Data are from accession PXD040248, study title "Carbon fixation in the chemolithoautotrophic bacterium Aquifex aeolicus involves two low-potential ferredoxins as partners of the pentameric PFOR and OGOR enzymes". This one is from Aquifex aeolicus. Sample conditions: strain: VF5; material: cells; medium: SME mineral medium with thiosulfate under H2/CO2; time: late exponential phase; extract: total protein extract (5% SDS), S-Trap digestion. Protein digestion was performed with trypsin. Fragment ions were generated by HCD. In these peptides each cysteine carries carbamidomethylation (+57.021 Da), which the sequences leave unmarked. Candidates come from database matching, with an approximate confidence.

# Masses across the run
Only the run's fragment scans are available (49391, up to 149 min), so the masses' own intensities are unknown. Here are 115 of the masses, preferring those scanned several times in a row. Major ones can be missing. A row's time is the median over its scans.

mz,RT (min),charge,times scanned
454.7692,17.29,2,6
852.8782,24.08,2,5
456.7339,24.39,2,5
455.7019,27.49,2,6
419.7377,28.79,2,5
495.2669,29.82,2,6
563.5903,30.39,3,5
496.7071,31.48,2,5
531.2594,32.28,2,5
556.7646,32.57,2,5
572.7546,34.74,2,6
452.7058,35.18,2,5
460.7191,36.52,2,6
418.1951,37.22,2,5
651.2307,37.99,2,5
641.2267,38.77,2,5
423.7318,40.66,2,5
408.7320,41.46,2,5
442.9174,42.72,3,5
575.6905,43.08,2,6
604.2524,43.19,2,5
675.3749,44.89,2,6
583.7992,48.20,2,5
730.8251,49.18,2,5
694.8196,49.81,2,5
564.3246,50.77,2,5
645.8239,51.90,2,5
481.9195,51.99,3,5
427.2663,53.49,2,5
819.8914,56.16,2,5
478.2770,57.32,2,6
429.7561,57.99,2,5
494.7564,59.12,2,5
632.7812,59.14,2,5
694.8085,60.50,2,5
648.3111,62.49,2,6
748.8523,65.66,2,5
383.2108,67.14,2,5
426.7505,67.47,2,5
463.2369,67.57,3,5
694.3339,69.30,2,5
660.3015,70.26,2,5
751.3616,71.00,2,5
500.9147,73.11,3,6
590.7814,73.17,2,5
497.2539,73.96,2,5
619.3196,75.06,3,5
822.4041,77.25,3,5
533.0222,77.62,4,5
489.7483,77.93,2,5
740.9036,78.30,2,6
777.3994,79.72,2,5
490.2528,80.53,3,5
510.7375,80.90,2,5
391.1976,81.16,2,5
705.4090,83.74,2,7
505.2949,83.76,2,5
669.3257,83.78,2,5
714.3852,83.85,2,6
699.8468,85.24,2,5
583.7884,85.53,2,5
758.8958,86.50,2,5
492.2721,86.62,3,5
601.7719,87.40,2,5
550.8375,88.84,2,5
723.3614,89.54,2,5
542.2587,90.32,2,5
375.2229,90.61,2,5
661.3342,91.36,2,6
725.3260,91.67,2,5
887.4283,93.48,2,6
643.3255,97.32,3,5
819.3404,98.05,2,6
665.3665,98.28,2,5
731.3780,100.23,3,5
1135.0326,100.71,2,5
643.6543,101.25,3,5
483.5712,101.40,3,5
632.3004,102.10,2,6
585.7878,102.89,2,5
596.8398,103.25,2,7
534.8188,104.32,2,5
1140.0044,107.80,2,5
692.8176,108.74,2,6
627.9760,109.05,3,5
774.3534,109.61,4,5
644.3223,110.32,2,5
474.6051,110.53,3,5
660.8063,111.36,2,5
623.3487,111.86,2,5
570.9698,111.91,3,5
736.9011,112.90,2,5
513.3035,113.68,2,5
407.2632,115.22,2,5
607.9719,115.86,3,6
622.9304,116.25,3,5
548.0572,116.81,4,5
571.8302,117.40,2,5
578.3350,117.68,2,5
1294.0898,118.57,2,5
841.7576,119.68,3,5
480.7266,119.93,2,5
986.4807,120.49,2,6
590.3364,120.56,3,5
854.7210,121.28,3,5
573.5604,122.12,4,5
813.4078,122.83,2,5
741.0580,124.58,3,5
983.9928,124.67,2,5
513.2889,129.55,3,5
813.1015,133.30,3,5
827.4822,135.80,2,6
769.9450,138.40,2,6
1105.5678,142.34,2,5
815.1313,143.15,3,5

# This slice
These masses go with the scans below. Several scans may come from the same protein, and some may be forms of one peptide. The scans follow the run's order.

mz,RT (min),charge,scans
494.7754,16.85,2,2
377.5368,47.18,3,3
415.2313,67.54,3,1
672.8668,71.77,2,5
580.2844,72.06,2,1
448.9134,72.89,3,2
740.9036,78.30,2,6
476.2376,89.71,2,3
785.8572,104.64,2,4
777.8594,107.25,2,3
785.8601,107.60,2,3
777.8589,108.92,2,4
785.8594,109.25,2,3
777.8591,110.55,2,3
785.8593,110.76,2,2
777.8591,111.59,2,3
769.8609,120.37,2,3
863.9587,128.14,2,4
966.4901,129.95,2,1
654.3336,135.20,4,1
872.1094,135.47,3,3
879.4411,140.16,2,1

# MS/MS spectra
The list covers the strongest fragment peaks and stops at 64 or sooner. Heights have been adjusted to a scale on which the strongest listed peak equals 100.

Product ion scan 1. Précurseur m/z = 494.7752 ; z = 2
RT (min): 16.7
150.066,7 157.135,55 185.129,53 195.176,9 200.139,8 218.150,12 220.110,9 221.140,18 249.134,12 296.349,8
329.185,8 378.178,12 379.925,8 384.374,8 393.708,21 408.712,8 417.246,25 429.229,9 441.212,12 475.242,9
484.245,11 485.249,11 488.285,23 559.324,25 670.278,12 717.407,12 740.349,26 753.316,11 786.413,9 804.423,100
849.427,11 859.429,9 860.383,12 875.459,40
Rank 1: IASGTAAAQAK [confident, 99%]
Source protein: Ferredoxin oxidoreductase alpha subunit (forA1, O67254)
Fragment assignments:
mz,ion
157.135,a2
185.129,b2
200.139,y2-H2O
218.150,y2
329.185,b4
393.708,y9-H2O++
417.246,y4
429.229,y10-H2O++
488.285,y5
559.324,y6
786.413,y9-H2O
804.423,y9
875.459,y10

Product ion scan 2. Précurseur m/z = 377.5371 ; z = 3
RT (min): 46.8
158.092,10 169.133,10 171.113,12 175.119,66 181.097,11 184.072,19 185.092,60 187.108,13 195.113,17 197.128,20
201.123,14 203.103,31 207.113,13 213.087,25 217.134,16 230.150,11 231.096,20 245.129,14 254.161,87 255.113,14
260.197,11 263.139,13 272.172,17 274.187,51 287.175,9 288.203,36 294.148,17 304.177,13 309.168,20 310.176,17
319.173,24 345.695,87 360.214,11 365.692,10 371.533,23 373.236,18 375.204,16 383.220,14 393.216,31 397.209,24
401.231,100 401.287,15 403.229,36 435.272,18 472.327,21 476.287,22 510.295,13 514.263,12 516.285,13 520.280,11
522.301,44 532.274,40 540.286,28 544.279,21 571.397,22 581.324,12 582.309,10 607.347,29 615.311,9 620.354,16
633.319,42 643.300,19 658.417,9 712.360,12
Rank 1: RPFPTEEVR [confident, 99%]
Source protein: Ferredoxin oxidoreductase alpha subunit (forA1, O67254)
Fragment assignments:
mz,ion
158.092,y1-NH3
175.119,y1
254.161,b2
274.187,y2
365.692,y6++
371.533,precursor-H2O+++
373.236,a3
383.220,b3-H2O
401.231,b3
403.229,y3
514.263,y4-H2O
532.274,y4
581.324,b5-H2O
582.309,b5-NH3
615.311,y5-H2O
633.319,y5
712.360,y6-H2O

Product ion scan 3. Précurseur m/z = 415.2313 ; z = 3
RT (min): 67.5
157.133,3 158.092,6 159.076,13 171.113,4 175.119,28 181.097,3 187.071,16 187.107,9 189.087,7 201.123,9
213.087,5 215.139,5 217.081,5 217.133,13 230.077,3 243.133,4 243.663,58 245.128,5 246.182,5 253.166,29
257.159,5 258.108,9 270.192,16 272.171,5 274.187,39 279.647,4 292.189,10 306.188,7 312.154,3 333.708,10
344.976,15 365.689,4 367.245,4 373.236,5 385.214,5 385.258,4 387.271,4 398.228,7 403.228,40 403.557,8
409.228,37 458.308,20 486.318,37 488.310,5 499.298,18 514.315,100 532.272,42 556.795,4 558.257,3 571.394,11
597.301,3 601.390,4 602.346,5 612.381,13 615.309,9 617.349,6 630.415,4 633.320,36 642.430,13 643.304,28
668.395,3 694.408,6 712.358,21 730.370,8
Against scan 2, this peptide measures about 113.08 Da heavier. The peaks in common include scan 2's y1, y2, y3, y4, y5 and y6++. Moved by the same mass: scan 2's b2 to 367.245 (b3 here), b3 to 514.315 (b4 here).
Rank 1: LRPFPTEEVR [confident, 99%]
Source protein: Ferredoxin oxidoreductase alpha subunit (forA1, O67254)
Fragment assignments:
mz,ion
158.092,y1-NH3
175.119,y1
217.133,PF-CO internal
245.128,PF internal
253.166,b2-NH3
257.159,y2-NH3
270.192,b2
274.187,y2
306.188,b5++
365.689,y6++
367.245,b3
403.228,y3
409.228,precursor-H2O+++
486.318,a4
514.315,b4
532.272,y4
556.795,y9-H2O++
615.309,y5-H2O
633.320,y5
694.408,b6-H2O
712.358,y6-H2O
730.370,y6

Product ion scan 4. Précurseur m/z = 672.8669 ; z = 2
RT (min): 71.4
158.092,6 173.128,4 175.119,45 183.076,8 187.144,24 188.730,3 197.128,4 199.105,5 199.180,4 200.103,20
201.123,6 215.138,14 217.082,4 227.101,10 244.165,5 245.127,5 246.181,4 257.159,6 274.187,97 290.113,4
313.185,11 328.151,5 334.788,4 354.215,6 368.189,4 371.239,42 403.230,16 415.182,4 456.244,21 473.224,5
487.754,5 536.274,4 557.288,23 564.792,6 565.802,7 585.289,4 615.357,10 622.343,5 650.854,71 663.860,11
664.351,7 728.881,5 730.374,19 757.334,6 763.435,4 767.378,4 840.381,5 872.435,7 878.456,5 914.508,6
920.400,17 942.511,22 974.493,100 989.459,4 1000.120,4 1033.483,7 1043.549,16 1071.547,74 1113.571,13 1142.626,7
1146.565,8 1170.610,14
Compared with scan 3, the neutral mass is about 101.05 Da heavier. Shared peaks include that scan's y1, y2, y3 and y6. Shifted by that mass: that scan's b2 to 371.239 (b3 here), b4 to 615.357 (b5 here).
Rank 1: TLRPFPTEEVR [confident, 99%]
Source protein: Ferredoxin oxidoreductase alpha subunit (forA1, O67254)
Fragment assignments:
mz,ion
158.092,y1-NH3
175.119,y1
187.144,a2
197.128,b2-H2O
199.105,PT internal
215.138,b2
245.127,PF internal
257.159,y2-NH3
274.187,y2
328.151,PTE internal
354.215,b3-NH3
371.239,b3
403.230,y3
487.754,y8++
536.274,b9++
557.288,y9-NH3++
565.802,y9++
615.357,b5
622.343,y10++
663.860,precursor-H2O++
664.351,precursor-NH3++
730.374,y6
914.508,a8
942.511,b8
974.493,y8
1043.549,a9
1071.547,b9
1113.571,y9-NH3
1142.626,a10
1170.610,b10

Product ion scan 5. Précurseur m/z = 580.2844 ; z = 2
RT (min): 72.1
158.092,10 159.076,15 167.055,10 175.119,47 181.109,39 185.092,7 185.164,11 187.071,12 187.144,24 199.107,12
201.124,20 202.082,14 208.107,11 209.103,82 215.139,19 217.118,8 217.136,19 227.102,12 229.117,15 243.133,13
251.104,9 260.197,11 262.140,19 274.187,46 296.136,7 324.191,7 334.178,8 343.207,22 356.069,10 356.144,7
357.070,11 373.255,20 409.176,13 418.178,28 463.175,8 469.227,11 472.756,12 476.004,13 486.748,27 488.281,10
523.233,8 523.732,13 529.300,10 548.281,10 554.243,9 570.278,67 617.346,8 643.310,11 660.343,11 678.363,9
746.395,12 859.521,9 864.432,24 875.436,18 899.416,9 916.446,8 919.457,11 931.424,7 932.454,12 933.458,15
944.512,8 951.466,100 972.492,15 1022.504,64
Rank 1: HASWQFEVR [confident, 99%]
Source protein: Ferredoxin oxidoreductase alpha subunit (forA1, O67254)
Fragment assignments:
mz,ion
158.092,y1-NH3
175.119,y1
181.109,a2
209.103,b2
274.187,y2
296.136,b3
660.343,y5-H2O
678.363,y5
864.432,y6
933.458,y7-H2O
951.466,y7
1022.504,y8

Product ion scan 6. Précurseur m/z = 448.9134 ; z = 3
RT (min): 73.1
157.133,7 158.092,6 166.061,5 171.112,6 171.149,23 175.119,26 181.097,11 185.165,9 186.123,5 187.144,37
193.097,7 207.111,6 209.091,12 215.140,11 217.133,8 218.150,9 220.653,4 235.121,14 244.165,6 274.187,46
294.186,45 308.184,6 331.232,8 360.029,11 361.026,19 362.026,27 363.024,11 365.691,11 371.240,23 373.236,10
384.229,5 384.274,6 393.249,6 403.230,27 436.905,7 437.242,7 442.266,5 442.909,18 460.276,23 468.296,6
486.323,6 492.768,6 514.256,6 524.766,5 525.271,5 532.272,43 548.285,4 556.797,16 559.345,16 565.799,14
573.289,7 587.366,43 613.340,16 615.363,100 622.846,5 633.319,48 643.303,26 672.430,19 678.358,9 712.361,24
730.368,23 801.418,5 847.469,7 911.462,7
The same neutral mass as scan 4, at another charge, but 2 min later. The peaks in common include that scan's b2, b3, b5, y1, y2, y3, y6 and y9++.
Rank 1: TLRPFPTEEVR [confident, 99%]
Source protein: Ferredoxin oxidoreductase alpha subunit (forA1, O67254)
Fragment assignments:
mz,ion
158.092,y1-NH3
175.119,y1
186.123,b3++
187.144,a2
215.140,b2
274.187,y2
308.184,b5++
365.691,y6++
371.240,b3
403.230,y3
442.909,precursor-H2O+++
468.296,b4
532.272,y4
556.797,y9-H2O++
565.799,y9++
587.366,a5
613.340,y10-H2O++
615.363,b5
633.319,y5
712.361,y6-H2O
730.368,y6

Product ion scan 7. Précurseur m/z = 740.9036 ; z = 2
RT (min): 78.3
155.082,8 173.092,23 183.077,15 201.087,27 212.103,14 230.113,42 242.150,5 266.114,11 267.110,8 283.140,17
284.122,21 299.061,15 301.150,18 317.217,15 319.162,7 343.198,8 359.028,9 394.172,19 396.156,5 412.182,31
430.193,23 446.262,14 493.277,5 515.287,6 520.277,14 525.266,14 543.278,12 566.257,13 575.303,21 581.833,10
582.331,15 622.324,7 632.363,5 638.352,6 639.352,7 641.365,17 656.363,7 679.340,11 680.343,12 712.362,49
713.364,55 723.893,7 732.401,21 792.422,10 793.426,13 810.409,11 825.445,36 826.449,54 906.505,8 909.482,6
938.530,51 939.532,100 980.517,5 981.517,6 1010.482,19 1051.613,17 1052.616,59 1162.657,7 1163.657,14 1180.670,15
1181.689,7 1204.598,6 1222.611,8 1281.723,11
Rank 1: EATQILIHEEGIK [confident, 99%]
Source protein: Ferredoxin oxidoreductase alpha subunit (forA1, O67254)
Fragment assignments:
mz,ion
173.092,a2
183.077,b2-H2O
201.087,b2
283.140,ATQ-H2O internal
284.122,b3-H2O
301.150,ATQ internal
317.217,y3
343.198,TQI internal
412.182,b4-H2O
430.193,b4
446.262,y4
493.277,LIHE internal
525.266,b5-H2O
543.278,b5
575.303,y5
581.833,y10-NH3++
638.352,b6-H2O
656.363,b6
712.362,y6
825.445,y7
906.505,b8
938.530,y8
1051.613,y9

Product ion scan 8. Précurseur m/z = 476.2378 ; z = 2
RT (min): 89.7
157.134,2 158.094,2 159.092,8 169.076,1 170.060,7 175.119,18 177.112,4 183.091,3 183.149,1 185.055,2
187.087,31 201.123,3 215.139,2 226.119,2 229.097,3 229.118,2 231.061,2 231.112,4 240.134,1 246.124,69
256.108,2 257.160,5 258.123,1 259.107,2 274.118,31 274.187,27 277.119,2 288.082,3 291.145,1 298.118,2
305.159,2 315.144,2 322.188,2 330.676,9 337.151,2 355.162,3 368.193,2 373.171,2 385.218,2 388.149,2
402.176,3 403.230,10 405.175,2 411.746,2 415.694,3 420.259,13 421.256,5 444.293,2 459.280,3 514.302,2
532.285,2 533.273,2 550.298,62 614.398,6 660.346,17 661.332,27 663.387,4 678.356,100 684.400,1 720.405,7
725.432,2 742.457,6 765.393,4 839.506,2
Compared with scan 5, this peptide measures about 208.09 Da lighter. The peaks in common include that scan's y1, y2 and y5.
Rank 1: SWQFEVR [confident, 99%]
Source protein: Ferredoxin oxidoreductase alpha subunit (forA1, O67254)
Fragment assignments:
mz,ion
158.094,y1-NH3
159.092,imm W
175.119,y1
201.123,EV-CO internal
229.118,EV internal
246.124,a2
256.108,b2-H2O
257.160,y2-NH3
259.107,FE-H2O internal
274.118,b2
274.187,y2
277.119,FE internal
315.144,WQ internal
330.676,y5-H2O++
385.218,y3-H2O
402.176,b3
403.230,y3
405.175,QFE internal
532.285,y4-H2O
533.273,y4-NH3
550.298,y4
660.346,y5-H2O
661.332,y5-NH3
678.356,y5

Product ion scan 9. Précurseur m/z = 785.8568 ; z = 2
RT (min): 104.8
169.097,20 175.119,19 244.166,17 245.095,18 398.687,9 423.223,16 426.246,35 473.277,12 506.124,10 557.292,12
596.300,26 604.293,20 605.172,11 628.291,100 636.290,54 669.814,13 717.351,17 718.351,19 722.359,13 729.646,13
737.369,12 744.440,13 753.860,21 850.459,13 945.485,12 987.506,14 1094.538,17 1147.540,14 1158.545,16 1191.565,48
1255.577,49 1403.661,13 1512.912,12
Rank 1: APM(ox)PPIDM(ox)EMPPGR [fairly confident, 85%]
Source protein: Ferredoxin oxidoreductase alpha subunit (forA1, O67254)
Fragment assignments:
mz,ion
169.097,b2
175.119,y1
423.223,PPID internal
426.246,y4
557.292,y5
628.291,y11++
753.860,precursor-CH4SO++
1158.545,y10
1255.577,y11

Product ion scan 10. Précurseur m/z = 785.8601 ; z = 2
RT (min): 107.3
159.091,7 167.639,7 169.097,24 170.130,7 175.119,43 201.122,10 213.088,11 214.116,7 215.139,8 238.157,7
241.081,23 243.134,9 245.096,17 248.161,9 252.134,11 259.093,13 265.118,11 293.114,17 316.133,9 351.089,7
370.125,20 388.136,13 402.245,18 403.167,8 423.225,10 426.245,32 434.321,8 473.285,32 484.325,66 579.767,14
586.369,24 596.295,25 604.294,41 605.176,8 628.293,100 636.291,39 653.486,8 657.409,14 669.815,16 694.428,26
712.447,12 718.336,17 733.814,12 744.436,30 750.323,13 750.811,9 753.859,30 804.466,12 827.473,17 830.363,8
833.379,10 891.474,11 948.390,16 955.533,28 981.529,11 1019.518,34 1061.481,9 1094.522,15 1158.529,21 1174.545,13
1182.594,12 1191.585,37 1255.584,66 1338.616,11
The same precursor as scan 9, but 2 min later. The peaks in common include scan 9's b2, y1, y4, y10, y11 and y11++.
Rank 1: APM(ox)PPIDM(ox)EMPPGR [tentative, 50%] / APM(ox)PPIDMEM(ox)PPGR [tentative, 45%]
The peaks do not settle the modification site.
Source protein: Ferredoxin oxidoreductase alpha subunit (forA1, O67254)
Fragment assignments, assuming the first:
mz,ion
169.097,b2
175.119,y1
252.134,b3-CH4SO
316.133,b3
423.225,PPID internal
426.245,y4
579.767,y10++
596.295,y11-CH4SO++
628.293,y11++
753.859,precursor-CH4SO++
948.390,y8
1061.481,y9
1158.529,y10
1191.585,y11-CH4SO
1255.584,y11
1338.616,y12-CH4SO

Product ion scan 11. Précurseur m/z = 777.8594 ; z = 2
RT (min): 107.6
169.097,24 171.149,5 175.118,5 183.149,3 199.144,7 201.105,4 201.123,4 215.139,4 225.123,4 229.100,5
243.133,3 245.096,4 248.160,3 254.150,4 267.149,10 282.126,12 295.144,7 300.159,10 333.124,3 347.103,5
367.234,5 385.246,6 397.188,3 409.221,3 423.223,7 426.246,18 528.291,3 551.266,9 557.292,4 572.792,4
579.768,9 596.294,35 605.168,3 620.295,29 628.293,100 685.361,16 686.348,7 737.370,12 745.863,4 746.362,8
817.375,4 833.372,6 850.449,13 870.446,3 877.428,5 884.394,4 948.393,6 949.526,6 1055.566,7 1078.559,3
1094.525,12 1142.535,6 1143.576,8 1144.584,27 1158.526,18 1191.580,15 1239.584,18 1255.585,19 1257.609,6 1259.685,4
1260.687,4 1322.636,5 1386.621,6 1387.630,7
Relative to scan 9, the neutral mass is about 15.99 Da lighter. Shared peaks include that scan's b2, y1, y4, y5, y10, y11 and y11++.
Rank 1: APMPPIDM(ox)EMPPGR [fairly confident, 95%]
Source protein: Ferredoxin oxidoreductase alpha subunit (forA1, O67254)
Fragment assignments:
mz,ion
169.097,b2
175.118,y1
282.126,b3-H2O
397.188,b4
409.221,y4-NH3
423.223,PPID internal
426.246,y4
557.292,y5
579.768,y10++
596.294,y11-CH4SO++
628.293,y11++
745.863,precursor-CH4SO++
746.362,precursor-CH4SO++ iso1
833.372,y7
884.394,y8-CH4SO
948.393,y8
1094.525,y10-CH4SO
1158.526,y10
1191.580,y11-CH4SO
1255.585,y11
1386.621,y12
1387.630,y12 iso1

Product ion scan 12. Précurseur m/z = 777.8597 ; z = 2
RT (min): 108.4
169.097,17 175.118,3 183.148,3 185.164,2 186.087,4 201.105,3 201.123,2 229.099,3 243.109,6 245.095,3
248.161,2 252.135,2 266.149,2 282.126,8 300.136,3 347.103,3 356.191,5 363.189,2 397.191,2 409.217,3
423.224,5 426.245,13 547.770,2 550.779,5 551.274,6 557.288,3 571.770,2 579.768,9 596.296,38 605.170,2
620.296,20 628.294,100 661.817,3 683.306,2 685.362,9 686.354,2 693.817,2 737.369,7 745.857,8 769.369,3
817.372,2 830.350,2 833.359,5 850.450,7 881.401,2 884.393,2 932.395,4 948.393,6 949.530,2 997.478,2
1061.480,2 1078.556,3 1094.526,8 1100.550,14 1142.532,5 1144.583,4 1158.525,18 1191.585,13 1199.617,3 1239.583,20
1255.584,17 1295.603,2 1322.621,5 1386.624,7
Same precursor as scan 11. Recurring here: that scan's y5, y7, y8, y10, y10++, y11, y11++ and y12.
Rank 1: APMPPIDM(ox)EMPPGR [fairly confident, 95%]
Source protein: Ferredoxin oxidoreductase alpha subunit (forA1, O67254)
Fragment assignments:
mz,ion
169.097,b2
175.118,y1
201.105,PM-CO internal
229.099,PM internal
252.135,PPG internal
282.126,b3-H2O
300.136,b3
397.191,b4
409.217,y4-NH3
423.224,PPID internal
426.245,y4
547.770,y10-CH4SO++
557.288,y5
579.768,y10++
596.296,y11-CH4SO++
628.294,y11++
661.817,y12-CH4SO++
693.817,y12++
745.857,precursor-CH4SO++
769.369,y7-CH4SO
833.359,y7
884.393,y8-CH4SO
948.393,y8
997.478,y9-CH4SO
1061.480,y9
1094.526,y10-CH4SO
1158.525,y10
1191.585,y11-CH4SO
1255.584,y11
1322.621,y12-CH4SO
1386.624,y12

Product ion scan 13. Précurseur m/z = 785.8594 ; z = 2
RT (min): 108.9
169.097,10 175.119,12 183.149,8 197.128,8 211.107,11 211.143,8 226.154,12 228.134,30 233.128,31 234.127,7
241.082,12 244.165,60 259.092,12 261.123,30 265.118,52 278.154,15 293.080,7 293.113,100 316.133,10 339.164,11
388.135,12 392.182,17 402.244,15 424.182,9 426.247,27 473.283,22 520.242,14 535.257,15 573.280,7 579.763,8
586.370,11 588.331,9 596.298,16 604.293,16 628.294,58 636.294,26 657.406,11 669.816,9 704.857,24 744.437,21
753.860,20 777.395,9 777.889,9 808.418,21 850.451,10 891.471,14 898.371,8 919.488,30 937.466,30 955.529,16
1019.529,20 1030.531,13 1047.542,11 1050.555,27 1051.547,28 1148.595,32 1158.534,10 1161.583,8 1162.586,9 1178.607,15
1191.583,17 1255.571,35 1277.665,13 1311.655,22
Same precursor as scan 9, but 4 min later. A modification may sit on another residue here, which would move the fragments between the two sites. Shared peaks include scan 9's b2, y1, y4, y10, y11 and y11++.
Rank 1: APM(ox)PPIDMEM(ox)PPGR [fairly confident, 85%]
Source protein: Ferredoxin oxidoreductase alpha subunit (forA1, O67254)
Fragment assignments:
mz,ion
169.097,b2
175.119,y1
316.133,b3
426.247,y4
573.280,y5
579.763,y10++
596.298,y11-CH4SO++
628.294,y11++
753.860,precursor-CH4SO++
1158.534,y10
1191.583,y11-CH4SO
1255.571,y11
Likely interfering peptide: YEVQIEGYSSGIPK/2 at m/z 785.39, with y2 244.165, b2 293.113, b3 392.182, b4 520.242, y6 588.331, y8 808.418, y9 937.466, y11 1178.607, y12 1277.665

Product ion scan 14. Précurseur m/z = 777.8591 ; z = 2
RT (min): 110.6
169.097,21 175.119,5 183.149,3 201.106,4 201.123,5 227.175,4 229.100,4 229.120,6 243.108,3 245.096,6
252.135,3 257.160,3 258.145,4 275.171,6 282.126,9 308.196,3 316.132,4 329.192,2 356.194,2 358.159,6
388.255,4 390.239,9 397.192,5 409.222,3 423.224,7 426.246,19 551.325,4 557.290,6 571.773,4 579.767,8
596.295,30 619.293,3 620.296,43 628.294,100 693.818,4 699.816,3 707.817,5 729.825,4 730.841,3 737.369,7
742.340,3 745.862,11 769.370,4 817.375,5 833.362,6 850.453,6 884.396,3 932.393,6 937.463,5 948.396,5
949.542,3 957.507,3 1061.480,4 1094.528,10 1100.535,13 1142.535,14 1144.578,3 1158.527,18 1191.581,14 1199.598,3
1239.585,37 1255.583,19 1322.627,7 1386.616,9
Same precursor as scan 11, but 3 min later. Recurring here: that scan's y5, y7, y8, y10, y10++, y11, y11++ and y12.
Rank 1: APMPPIDM(ox)EMPPGR [fairly confident, 95%]
Source protein: Ferredoxin oxidoreductase alpha subunit (forA1, O67254)
Fragment assignments:
mz,ion
169.097,b2
175.119,y1
201.106,PM-CO internal
201.123,ID-CO internal
229.100,PM internal
229.120,ID internal
252.135,PPG internal
282.126,b3-H2O
308.196,PPI internal
329.192,y3
397.192,b4
409.222,y4-NH3
423.224,PPID internal
426.246,y4
557.290,y5
579.767,y10++
596.295,y11-CH4SO++
619.293,y11-H2O++
628.294,y11++
693.818,y12++
742.340,y13++
745.862,precursor-CH4SO++
769.370,y7-CH4SO
833.362,y7
884.396,y8-CH4SO
948.396,y8
1061.480,y9
1094.528,y10-CH4SO
1158.527,y10
1191.581,y11-CH4SO
1255.583,y11
1322.627,y12-CH4SO
1386.616,y12

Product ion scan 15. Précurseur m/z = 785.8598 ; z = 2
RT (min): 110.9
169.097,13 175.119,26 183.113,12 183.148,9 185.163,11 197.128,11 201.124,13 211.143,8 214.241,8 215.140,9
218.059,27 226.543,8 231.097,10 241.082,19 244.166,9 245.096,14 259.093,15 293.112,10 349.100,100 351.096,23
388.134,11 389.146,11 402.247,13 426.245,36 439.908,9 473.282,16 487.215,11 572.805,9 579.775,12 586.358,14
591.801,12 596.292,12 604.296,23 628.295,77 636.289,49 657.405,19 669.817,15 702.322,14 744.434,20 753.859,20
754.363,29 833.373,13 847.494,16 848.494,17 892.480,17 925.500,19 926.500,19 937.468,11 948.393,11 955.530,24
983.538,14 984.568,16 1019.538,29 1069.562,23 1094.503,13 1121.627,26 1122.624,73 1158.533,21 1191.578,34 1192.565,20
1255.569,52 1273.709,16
The same precursor as scan 13, but 2 min later. Recurring here: that scan's b2, y1, y4, y10, y10++, y11 and y11++.
Rank 1: APM(ox)PPIDMEM(ox)PPGR [fairly confident, 90%] / APM(ox)PPIDM(ox)EMPPGR [doubtful, 5%]
The peaks do not settle the modification site.
Source protein: Ferredoxin oxidoreductase alpha subunit (forA1, O67254)
Fragment assignments, assuming the first:
mz,ion
169.097,b2
175.119,y1
426.245,y4
579.775,y10++
596.292,y11-CH4SO++
628.295,y11++
702.322,y6
753.859,precursor-CH4SO++
754.363,precursor-CH4SO++ iso1
833.373,y7
948.393,y8
1158.533,y10
1191.578,y11-CH4SO
1255.569,y11

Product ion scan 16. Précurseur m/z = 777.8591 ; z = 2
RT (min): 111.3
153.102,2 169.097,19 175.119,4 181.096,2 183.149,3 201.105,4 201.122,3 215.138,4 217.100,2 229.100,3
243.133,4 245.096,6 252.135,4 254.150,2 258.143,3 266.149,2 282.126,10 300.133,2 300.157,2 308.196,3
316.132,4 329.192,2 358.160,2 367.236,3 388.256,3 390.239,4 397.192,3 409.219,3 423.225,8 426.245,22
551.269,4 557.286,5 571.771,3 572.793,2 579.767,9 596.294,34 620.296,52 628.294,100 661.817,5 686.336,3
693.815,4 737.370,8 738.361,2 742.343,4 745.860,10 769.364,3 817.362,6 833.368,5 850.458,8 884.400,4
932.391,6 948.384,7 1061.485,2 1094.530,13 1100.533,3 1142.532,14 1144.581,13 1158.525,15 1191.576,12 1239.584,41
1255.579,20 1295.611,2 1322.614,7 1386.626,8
The same precursor as scan 14. Recurring here: that scan's y9, y10, y10++, y11, y11++, y12, y12++ and y13++.
Rank 1: APMPPIDM(ox)EMPPGR [confident, 98%]
Source protein: Ferredoxin oxidoreductase alpha subunit (forA1, O67254)
Fragment assignments:
mz,ion
169.097,b2
175.119,y1
201.105,PM-CO internal
229.100,PM internal
252.135,PPG internal
282.126,b3-H2O
300.133,b3
308.196,PPI internal
329.192,y3
397.192,b4
409.219,y4-NH3
423.225,PPID internal
426.245,y4
557.286,y5
579.767,y10++
596.294,y11-CH4SO++
628.294,y11++
661.817,y12-CH4SO++
686.336,y6
693.815,y12++
742.343,y13++
745.860,precursor-CH4SO++
769.364,y7-CH4SO
833.368,y7
948.384,y8
1061.485,y9
1094.530,y10-CH4SO
1158.525,y10
1191.576,y11-CH4SO
1255.579,y11
1322.614,y12-CH4SO
1386.626,y12

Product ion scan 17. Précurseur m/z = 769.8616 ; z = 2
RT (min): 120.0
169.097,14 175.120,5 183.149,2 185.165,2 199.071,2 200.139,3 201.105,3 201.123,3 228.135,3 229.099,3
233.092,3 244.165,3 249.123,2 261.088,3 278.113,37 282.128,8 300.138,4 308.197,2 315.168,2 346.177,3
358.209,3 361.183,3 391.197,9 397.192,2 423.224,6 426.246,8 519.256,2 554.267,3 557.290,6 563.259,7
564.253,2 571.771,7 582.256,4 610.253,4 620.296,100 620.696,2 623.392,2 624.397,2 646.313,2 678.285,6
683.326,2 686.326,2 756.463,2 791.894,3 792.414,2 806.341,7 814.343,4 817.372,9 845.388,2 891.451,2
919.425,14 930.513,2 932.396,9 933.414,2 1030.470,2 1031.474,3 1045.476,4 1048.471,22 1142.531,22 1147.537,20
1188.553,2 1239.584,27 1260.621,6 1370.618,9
Compared with scan 14, this peptide measures about 16.00 Da lighter. The peaks in common include scan 14's b2, b4, y1, y4 and y5. Moved by the same mass, divided by the ion's charge: that scan's y7 to 817.372, y8 to 932.396, y9 to 1045.476, y10 to 1142.531, y10++ to 571.771.
Rank 1: APMPPIDMEMPPGR [confident, 99%]
Source protein: Ferredoxin oxidoreductase alpha subunit (forA1, O67254)
Fragment assignments:
mz,ion
169.097,b2
175.120,y1
201.105,PM-CO internal
229.099,PM internal
261.088,ME internal
282.128,b3-H2O
300.138,b3
308.197,PPI internal
397.192,b4
423.224,PPID internal
426.246,y4
554.267,PPIDM internal
557.290,y5
563.259,y10-NH3++
571.771,y10++
620.296,y11++
686.326,y6
817.372,y7
932.396,y8
1045.476,y9
1142.531,y10
1239.584,y11
1370.618,y12

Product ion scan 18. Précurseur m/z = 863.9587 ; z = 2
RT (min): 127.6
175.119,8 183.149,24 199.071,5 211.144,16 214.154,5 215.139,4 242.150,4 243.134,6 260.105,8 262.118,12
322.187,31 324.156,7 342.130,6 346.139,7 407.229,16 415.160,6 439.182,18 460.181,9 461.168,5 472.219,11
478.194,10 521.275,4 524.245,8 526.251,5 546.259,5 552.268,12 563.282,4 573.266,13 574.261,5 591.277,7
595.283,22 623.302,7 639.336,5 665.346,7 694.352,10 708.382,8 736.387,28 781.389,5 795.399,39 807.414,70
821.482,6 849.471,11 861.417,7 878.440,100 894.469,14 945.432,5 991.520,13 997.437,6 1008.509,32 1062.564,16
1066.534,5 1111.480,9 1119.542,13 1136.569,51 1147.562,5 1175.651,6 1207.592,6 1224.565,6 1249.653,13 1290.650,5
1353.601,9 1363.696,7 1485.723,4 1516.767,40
Rank 1: LPPEDIALPPYNPYK [confident, 99%]
Source protein: Ferredoxin oxidoreductase alpha subunit (forA1, O67254)
Fragment assignments:
mz,ion
183.149,a2
211.144,b2
324.156,PPE internal
342.130,PED internal
407.229,y3
439.182,PPED internal
472.219,PPYN internal
521.275,y4
526.251,PEDIA internal
552.268,b5
623.302,PPEDIA internal
639.336,PEDIAL internal
665.346,b6
736.387,b7
781.389,y6
807.414,y14++
821.482,a8
849.471,b8
861.417,y7-NH3
878.440,y7
991.520,y8
1062.564,y9
1175.651,y10
1516.767,y13

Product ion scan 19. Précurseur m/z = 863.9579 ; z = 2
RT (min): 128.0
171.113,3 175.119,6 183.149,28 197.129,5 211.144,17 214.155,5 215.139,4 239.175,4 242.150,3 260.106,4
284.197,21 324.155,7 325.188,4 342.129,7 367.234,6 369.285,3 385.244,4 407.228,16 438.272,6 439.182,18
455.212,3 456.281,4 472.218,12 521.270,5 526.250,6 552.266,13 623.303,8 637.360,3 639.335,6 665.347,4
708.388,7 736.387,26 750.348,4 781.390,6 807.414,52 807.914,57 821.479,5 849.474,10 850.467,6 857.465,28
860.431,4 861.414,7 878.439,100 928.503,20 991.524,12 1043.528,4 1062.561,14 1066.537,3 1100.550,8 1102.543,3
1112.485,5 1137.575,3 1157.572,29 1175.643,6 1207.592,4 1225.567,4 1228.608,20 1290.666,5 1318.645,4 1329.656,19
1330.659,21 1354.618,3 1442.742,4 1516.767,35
Same precursor as scan 18 and at about the same time. Shared peaks include scan 18's y4, y6, y7, y8, y9, y10, y13 and y14++.
Rank 1: LPPEDIALPPYNPYK [confident, 99%]
Source protein: Ferredoxin oxidoreductase alpha subunit (forA1, O67254)
Fragment assignments:
mz,ion
183.149,a2
211.144,b2
324.155,PPE internal
342.129,PED internal
407.228,y3
439.182,PPED internal
455.212,PEDI internal
472.218,PPYN internal
521.270,y4
526.250,PEDIA internal
552.266,b5
623.303,PPEDIA internal
639.335,PEDIAL internal
665.347,b6
708.388,a7
736.387,b7
781.390,y6
807.414,y14++
807.914,y14++ iso1
821.479,a8
849.474,b8
861.414,y7-NH3
878.439,y7
991.524,y8
1062.561,y9
1175.643,y10
1290.666,y11
1516.767,y13

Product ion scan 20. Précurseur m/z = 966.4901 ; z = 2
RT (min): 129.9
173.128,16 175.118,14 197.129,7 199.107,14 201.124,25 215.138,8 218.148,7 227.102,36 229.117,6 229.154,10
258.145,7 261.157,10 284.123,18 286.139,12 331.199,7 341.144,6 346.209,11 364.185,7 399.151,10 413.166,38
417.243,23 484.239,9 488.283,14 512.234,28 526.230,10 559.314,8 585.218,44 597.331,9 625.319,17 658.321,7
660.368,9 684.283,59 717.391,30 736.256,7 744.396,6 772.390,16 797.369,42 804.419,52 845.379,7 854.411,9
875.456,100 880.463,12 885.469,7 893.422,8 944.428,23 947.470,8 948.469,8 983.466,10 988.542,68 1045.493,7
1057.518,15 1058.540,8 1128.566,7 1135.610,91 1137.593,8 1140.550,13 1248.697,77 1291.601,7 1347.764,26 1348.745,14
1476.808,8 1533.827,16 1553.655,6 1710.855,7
Compared with scan 1, this peptide measures about 943.43 Da heavier. Recurring here: that scan's y2, y4, y5, y6, y9 and y10. Moved by the same mass: that scan's b2 to 1128.566 (b11 here).
Rank 1: GDPEGEVLFIASGTAAAQAK [confident, 99%]
Source protein: Ferredoxin oxidoreductase alpha subunit (forA1, O67254)
Fragment assignments:
mz,ion
199.107,PE-CO internal
201.124,y2-NH3
218.148,y2
227.102,PE internal
229.117,EV internal
261.157,LF internal
284.123,PEG internal
286.139,GEV internal
346.209,y3
399.151,b4
413.166,PEGE internal
417.243,y4
488.283,y5
512.234,PEGEV internal
559.314,y6
585.218,b6
625.319,PEGEVL internal
660.368,y7
684.283,b7
717.391,y8
797.369,b8
804.419,y9
875.456,y10
880.463,y18++
944.428,b9
988.542,y11
1057.518,b10
1128.566,b11
1135.610,y12
1248.697,y13
1347.764,y14
1476.808,y15
1533.827,y16

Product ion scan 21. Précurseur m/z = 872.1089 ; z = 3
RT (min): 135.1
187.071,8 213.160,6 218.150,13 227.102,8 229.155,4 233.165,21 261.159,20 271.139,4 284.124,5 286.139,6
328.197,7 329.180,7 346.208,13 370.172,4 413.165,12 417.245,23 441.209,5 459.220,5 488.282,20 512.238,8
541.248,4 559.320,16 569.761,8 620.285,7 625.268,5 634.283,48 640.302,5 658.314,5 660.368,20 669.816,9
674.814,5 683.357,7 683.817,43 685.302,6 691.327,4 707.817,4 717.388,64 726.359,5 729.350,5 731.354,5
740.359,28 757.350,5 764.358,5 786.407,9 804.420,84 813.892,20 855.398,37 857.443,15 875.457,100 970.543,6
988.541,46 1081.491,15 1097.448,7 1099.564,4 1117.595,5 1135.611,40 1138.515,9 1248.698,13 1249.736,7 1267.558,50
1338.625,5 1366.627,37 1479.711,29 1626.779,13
Against scan 20, the neutral mass is about 682.34 Da heavier. The peaks in common include scan 20's y6, y7, y8, y9, y10, y11, y12 and y13. Shifted by that mass: that scan's b4 to 1081.491 (b10 here), b6 to 1267.558 (b12 here), b7 to 1366.627 (b13 here), b8 to 1479.711 (b14 here), b9 to 1626.779 (b15 here).
Rank 1: GLVEHFGDPEGEVLFIASGTAAAQAK [confident, 99%]
Source protein: Ferredoxin oxidoreductase alpha subunit (forA1, O67254)
Fragment assignments:
mz,ion
187.071,EG internal
213.160,LV internal
218.150,y2
227.102,PE internal
233.165,LF-CO internal
261.159,LF internal
271.139,AAQ internal
284.124,PEG internal
286.139,GEV internal
328.197,y3-H2O
329.180,y3-NH3
346.208,y3
413.165,PEGE internal
417.245,y4
488.282,y5
512.238,PEGEV internal
541.248,b10++
559.320,y6
569.761,b11++
634.283,b12++
660.368,y7
674.814,b13-H2O++
683.357,b6
683.817,b13++
717.388,y8
731.354,b14-H2O++
786.407,y9-H2O
804.420,y9
813.892,b15++
855.398,b8
857.443,y10-H2O
875.457,y10
988.541,y11
1081.491,b10
1117.595,y12-H2O
1135.611,y12
1138.515,b11
1248.698,y13
1267.558,b12
1338.625,a13
1366.627,b13
1479.711,b14
1626.779,b15

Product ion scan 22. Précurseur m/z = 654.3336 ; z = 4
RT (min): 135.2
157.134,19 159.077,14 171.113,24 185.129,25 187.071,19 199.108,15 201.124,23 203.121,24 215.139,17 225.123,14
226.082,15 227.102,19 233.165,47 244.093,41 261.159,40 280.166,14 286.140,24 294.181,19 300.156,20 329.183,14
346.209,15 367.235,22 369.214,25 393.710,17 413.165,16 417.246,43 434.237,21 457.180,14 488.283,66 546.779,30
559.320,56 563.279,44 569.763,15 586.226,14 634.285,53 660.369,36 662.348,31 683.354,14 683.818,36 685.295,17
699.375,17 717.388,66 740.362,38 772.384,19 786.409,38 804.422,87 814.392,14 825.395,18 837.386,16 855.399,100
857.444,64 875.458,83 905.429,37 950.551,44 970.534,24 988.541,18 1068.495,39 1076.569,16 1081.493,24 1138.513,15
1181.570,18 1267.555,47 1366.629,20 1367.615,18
Same neutral mass as scan 21, at another charge and at about the same time. Recurring here: that scan's y4, y5, y6, y7, y8, y9, y10 and y11.
Rank 1: GLVEHFGDPEGEVLFIASGTAAAQAK [confident, 99%]
Source protein: Ferredoxin oxidoreductase alpha subunit (forA1, O67254)
Fragment assignments:
mz,ion
157.134,IA-CO internal
159.077,AS internal
171.113,b2
185.129,IA internal
187.071,EG internal
199.108,PE-CO internal
201.124,y2-NH3
227.102,PE internal
233.165,LF-CO internal
261.159,LF internal
280.166,y6++
286.140,GEV internal
329.183,y3-NH3
346.209,y3
393.710,y9-H2O++
413.165,PEGE internal
417.246,y4
457.180,HFGD internal
488.283,y5
559.320,y6
569.763,b11++
634.285,b12++
660.369,y7
683.354,b6
683.818,b13++
699.375,y8-H2O
717.388,y8
786.409,y9-H2O
804.422,y9
837.386,b8-H2O
855.399,b8
857.444,y10-H2O
875.458,y10
970.534,y11-H2O
988.541,y11
1081.493,b10
1138.513,b11
1267.555,b12
1366.629,b13

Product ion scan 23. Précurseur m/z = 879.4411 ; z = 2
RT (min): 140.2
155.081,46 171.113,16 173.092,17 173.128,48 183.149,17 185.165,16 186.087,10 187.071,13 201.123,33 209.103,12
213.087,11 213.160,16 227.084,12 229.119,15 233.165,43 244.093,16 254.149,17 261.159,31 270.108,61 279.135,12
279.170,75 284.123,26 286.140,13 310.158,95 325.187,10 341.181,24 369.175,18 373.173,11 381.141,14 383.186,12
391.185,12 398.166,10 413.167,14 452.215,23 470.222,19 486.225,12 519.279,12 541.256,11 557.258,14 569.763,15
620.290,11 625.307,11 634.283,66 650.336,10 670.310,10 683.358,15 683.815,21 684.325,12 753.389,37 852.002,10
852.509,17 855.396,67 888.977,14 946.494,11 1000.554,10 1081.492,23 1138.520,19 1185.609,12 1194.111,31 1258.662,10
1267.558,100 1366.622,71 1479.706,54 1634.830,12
Against scan 21, this peptide measures about 856.44 Da lighter. Recurring here: scan 21's b10++, b11, b11++, b12, b12++, b13, b13++ and b14. Shifted by that mass: scan 21's y12 to 279.170 (y2 here).
Rank 1: GLVEHFGDPEGEVLFI [confident, 99%]
Source protein: Ferredoxin oxidoreductase alpha subunit (forA1, O67254)
Fragment assignments:
mz,ion
171.113,b2
261.159,y2-H2O
270.108,GDP internal
279.170,y2
284.123,PEG internal
286.140,GEV internal
413.167,PEGE internal
541.256,b10++
569.763,b11++
634.283,b12++
683.358,b6
683.815,b13++
855.396,b8
1081.492,b10
1138.520,b11
1267.558,b12
1366.622,b13
1479.706,b14

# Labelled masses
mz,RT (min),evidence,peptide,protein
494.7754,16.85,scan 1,IASGTAAAQAK,forA1
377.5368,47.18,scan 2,RPFPTEEVR,forA1
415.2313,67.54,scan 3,LRPFPTEEVR,forA1
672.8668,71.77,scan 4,TLRPFPTEEVR,forA1
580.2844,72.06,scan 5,HASWQFEVR,forA1
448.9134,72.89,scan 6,TLRPFPTEEVR,forA1
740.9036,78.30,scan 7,EATQILIHEEGIK,forA1
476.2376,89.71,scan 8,SWQFEVR,forA1
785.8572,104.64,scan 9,APM(ox)PPIDM(ox)EMPPGR,forA1
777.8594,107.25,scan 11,APMPPIDM(ox)EMPPGR,forA1
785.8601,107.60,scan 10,APM(ox)PPIDM(ox)EMPPGR (site uncertain),forA1
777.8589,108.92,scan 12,APMPPIDM(ox)EMPPGR,forA1
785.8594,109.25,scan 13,APM(ox)PPIDMEM(ox)PPGR,forA1
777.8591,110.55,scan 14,APMPPIDM(ox)EMPPGR,forA1
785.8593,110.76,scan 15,APM(ox)PPIDMEM(ox)PPGR (site uncertain),forA1
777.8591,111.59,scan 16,APMPPIDM(ox)EMPPGR,forA1
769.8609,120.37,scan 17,APMPPIDMEMPPGR,forA1
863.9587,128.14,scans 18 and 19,LPPEDIALPPYNPYK,forA1
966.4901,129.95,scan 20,GDPEGEVLFIASGTAAAQAK,forA1
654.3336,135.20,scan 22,GLVEHFGDPEGEVLFIASGTAAAQAK,forA1
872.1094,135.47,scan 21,GLVEHFGDPEGEVLFIASGTAAAQAK,forA1
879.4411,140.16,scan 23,GLVEHFGDPEGEVLFI,forA1

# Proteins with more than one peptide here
- Scans 1, 2, 3, 4, 5, 6, 7, 8, 9, 10, 11, 12, 13, 14, 15, 16, 17, 18, 19, 20, 21, 22 and 23: 12 peptides of Ferredoxin oxidoreductase alpha subunit (forA1, O67254). These scans cover residues 209-237, 255-263, 279-317 and 325-335 of its 404 residues.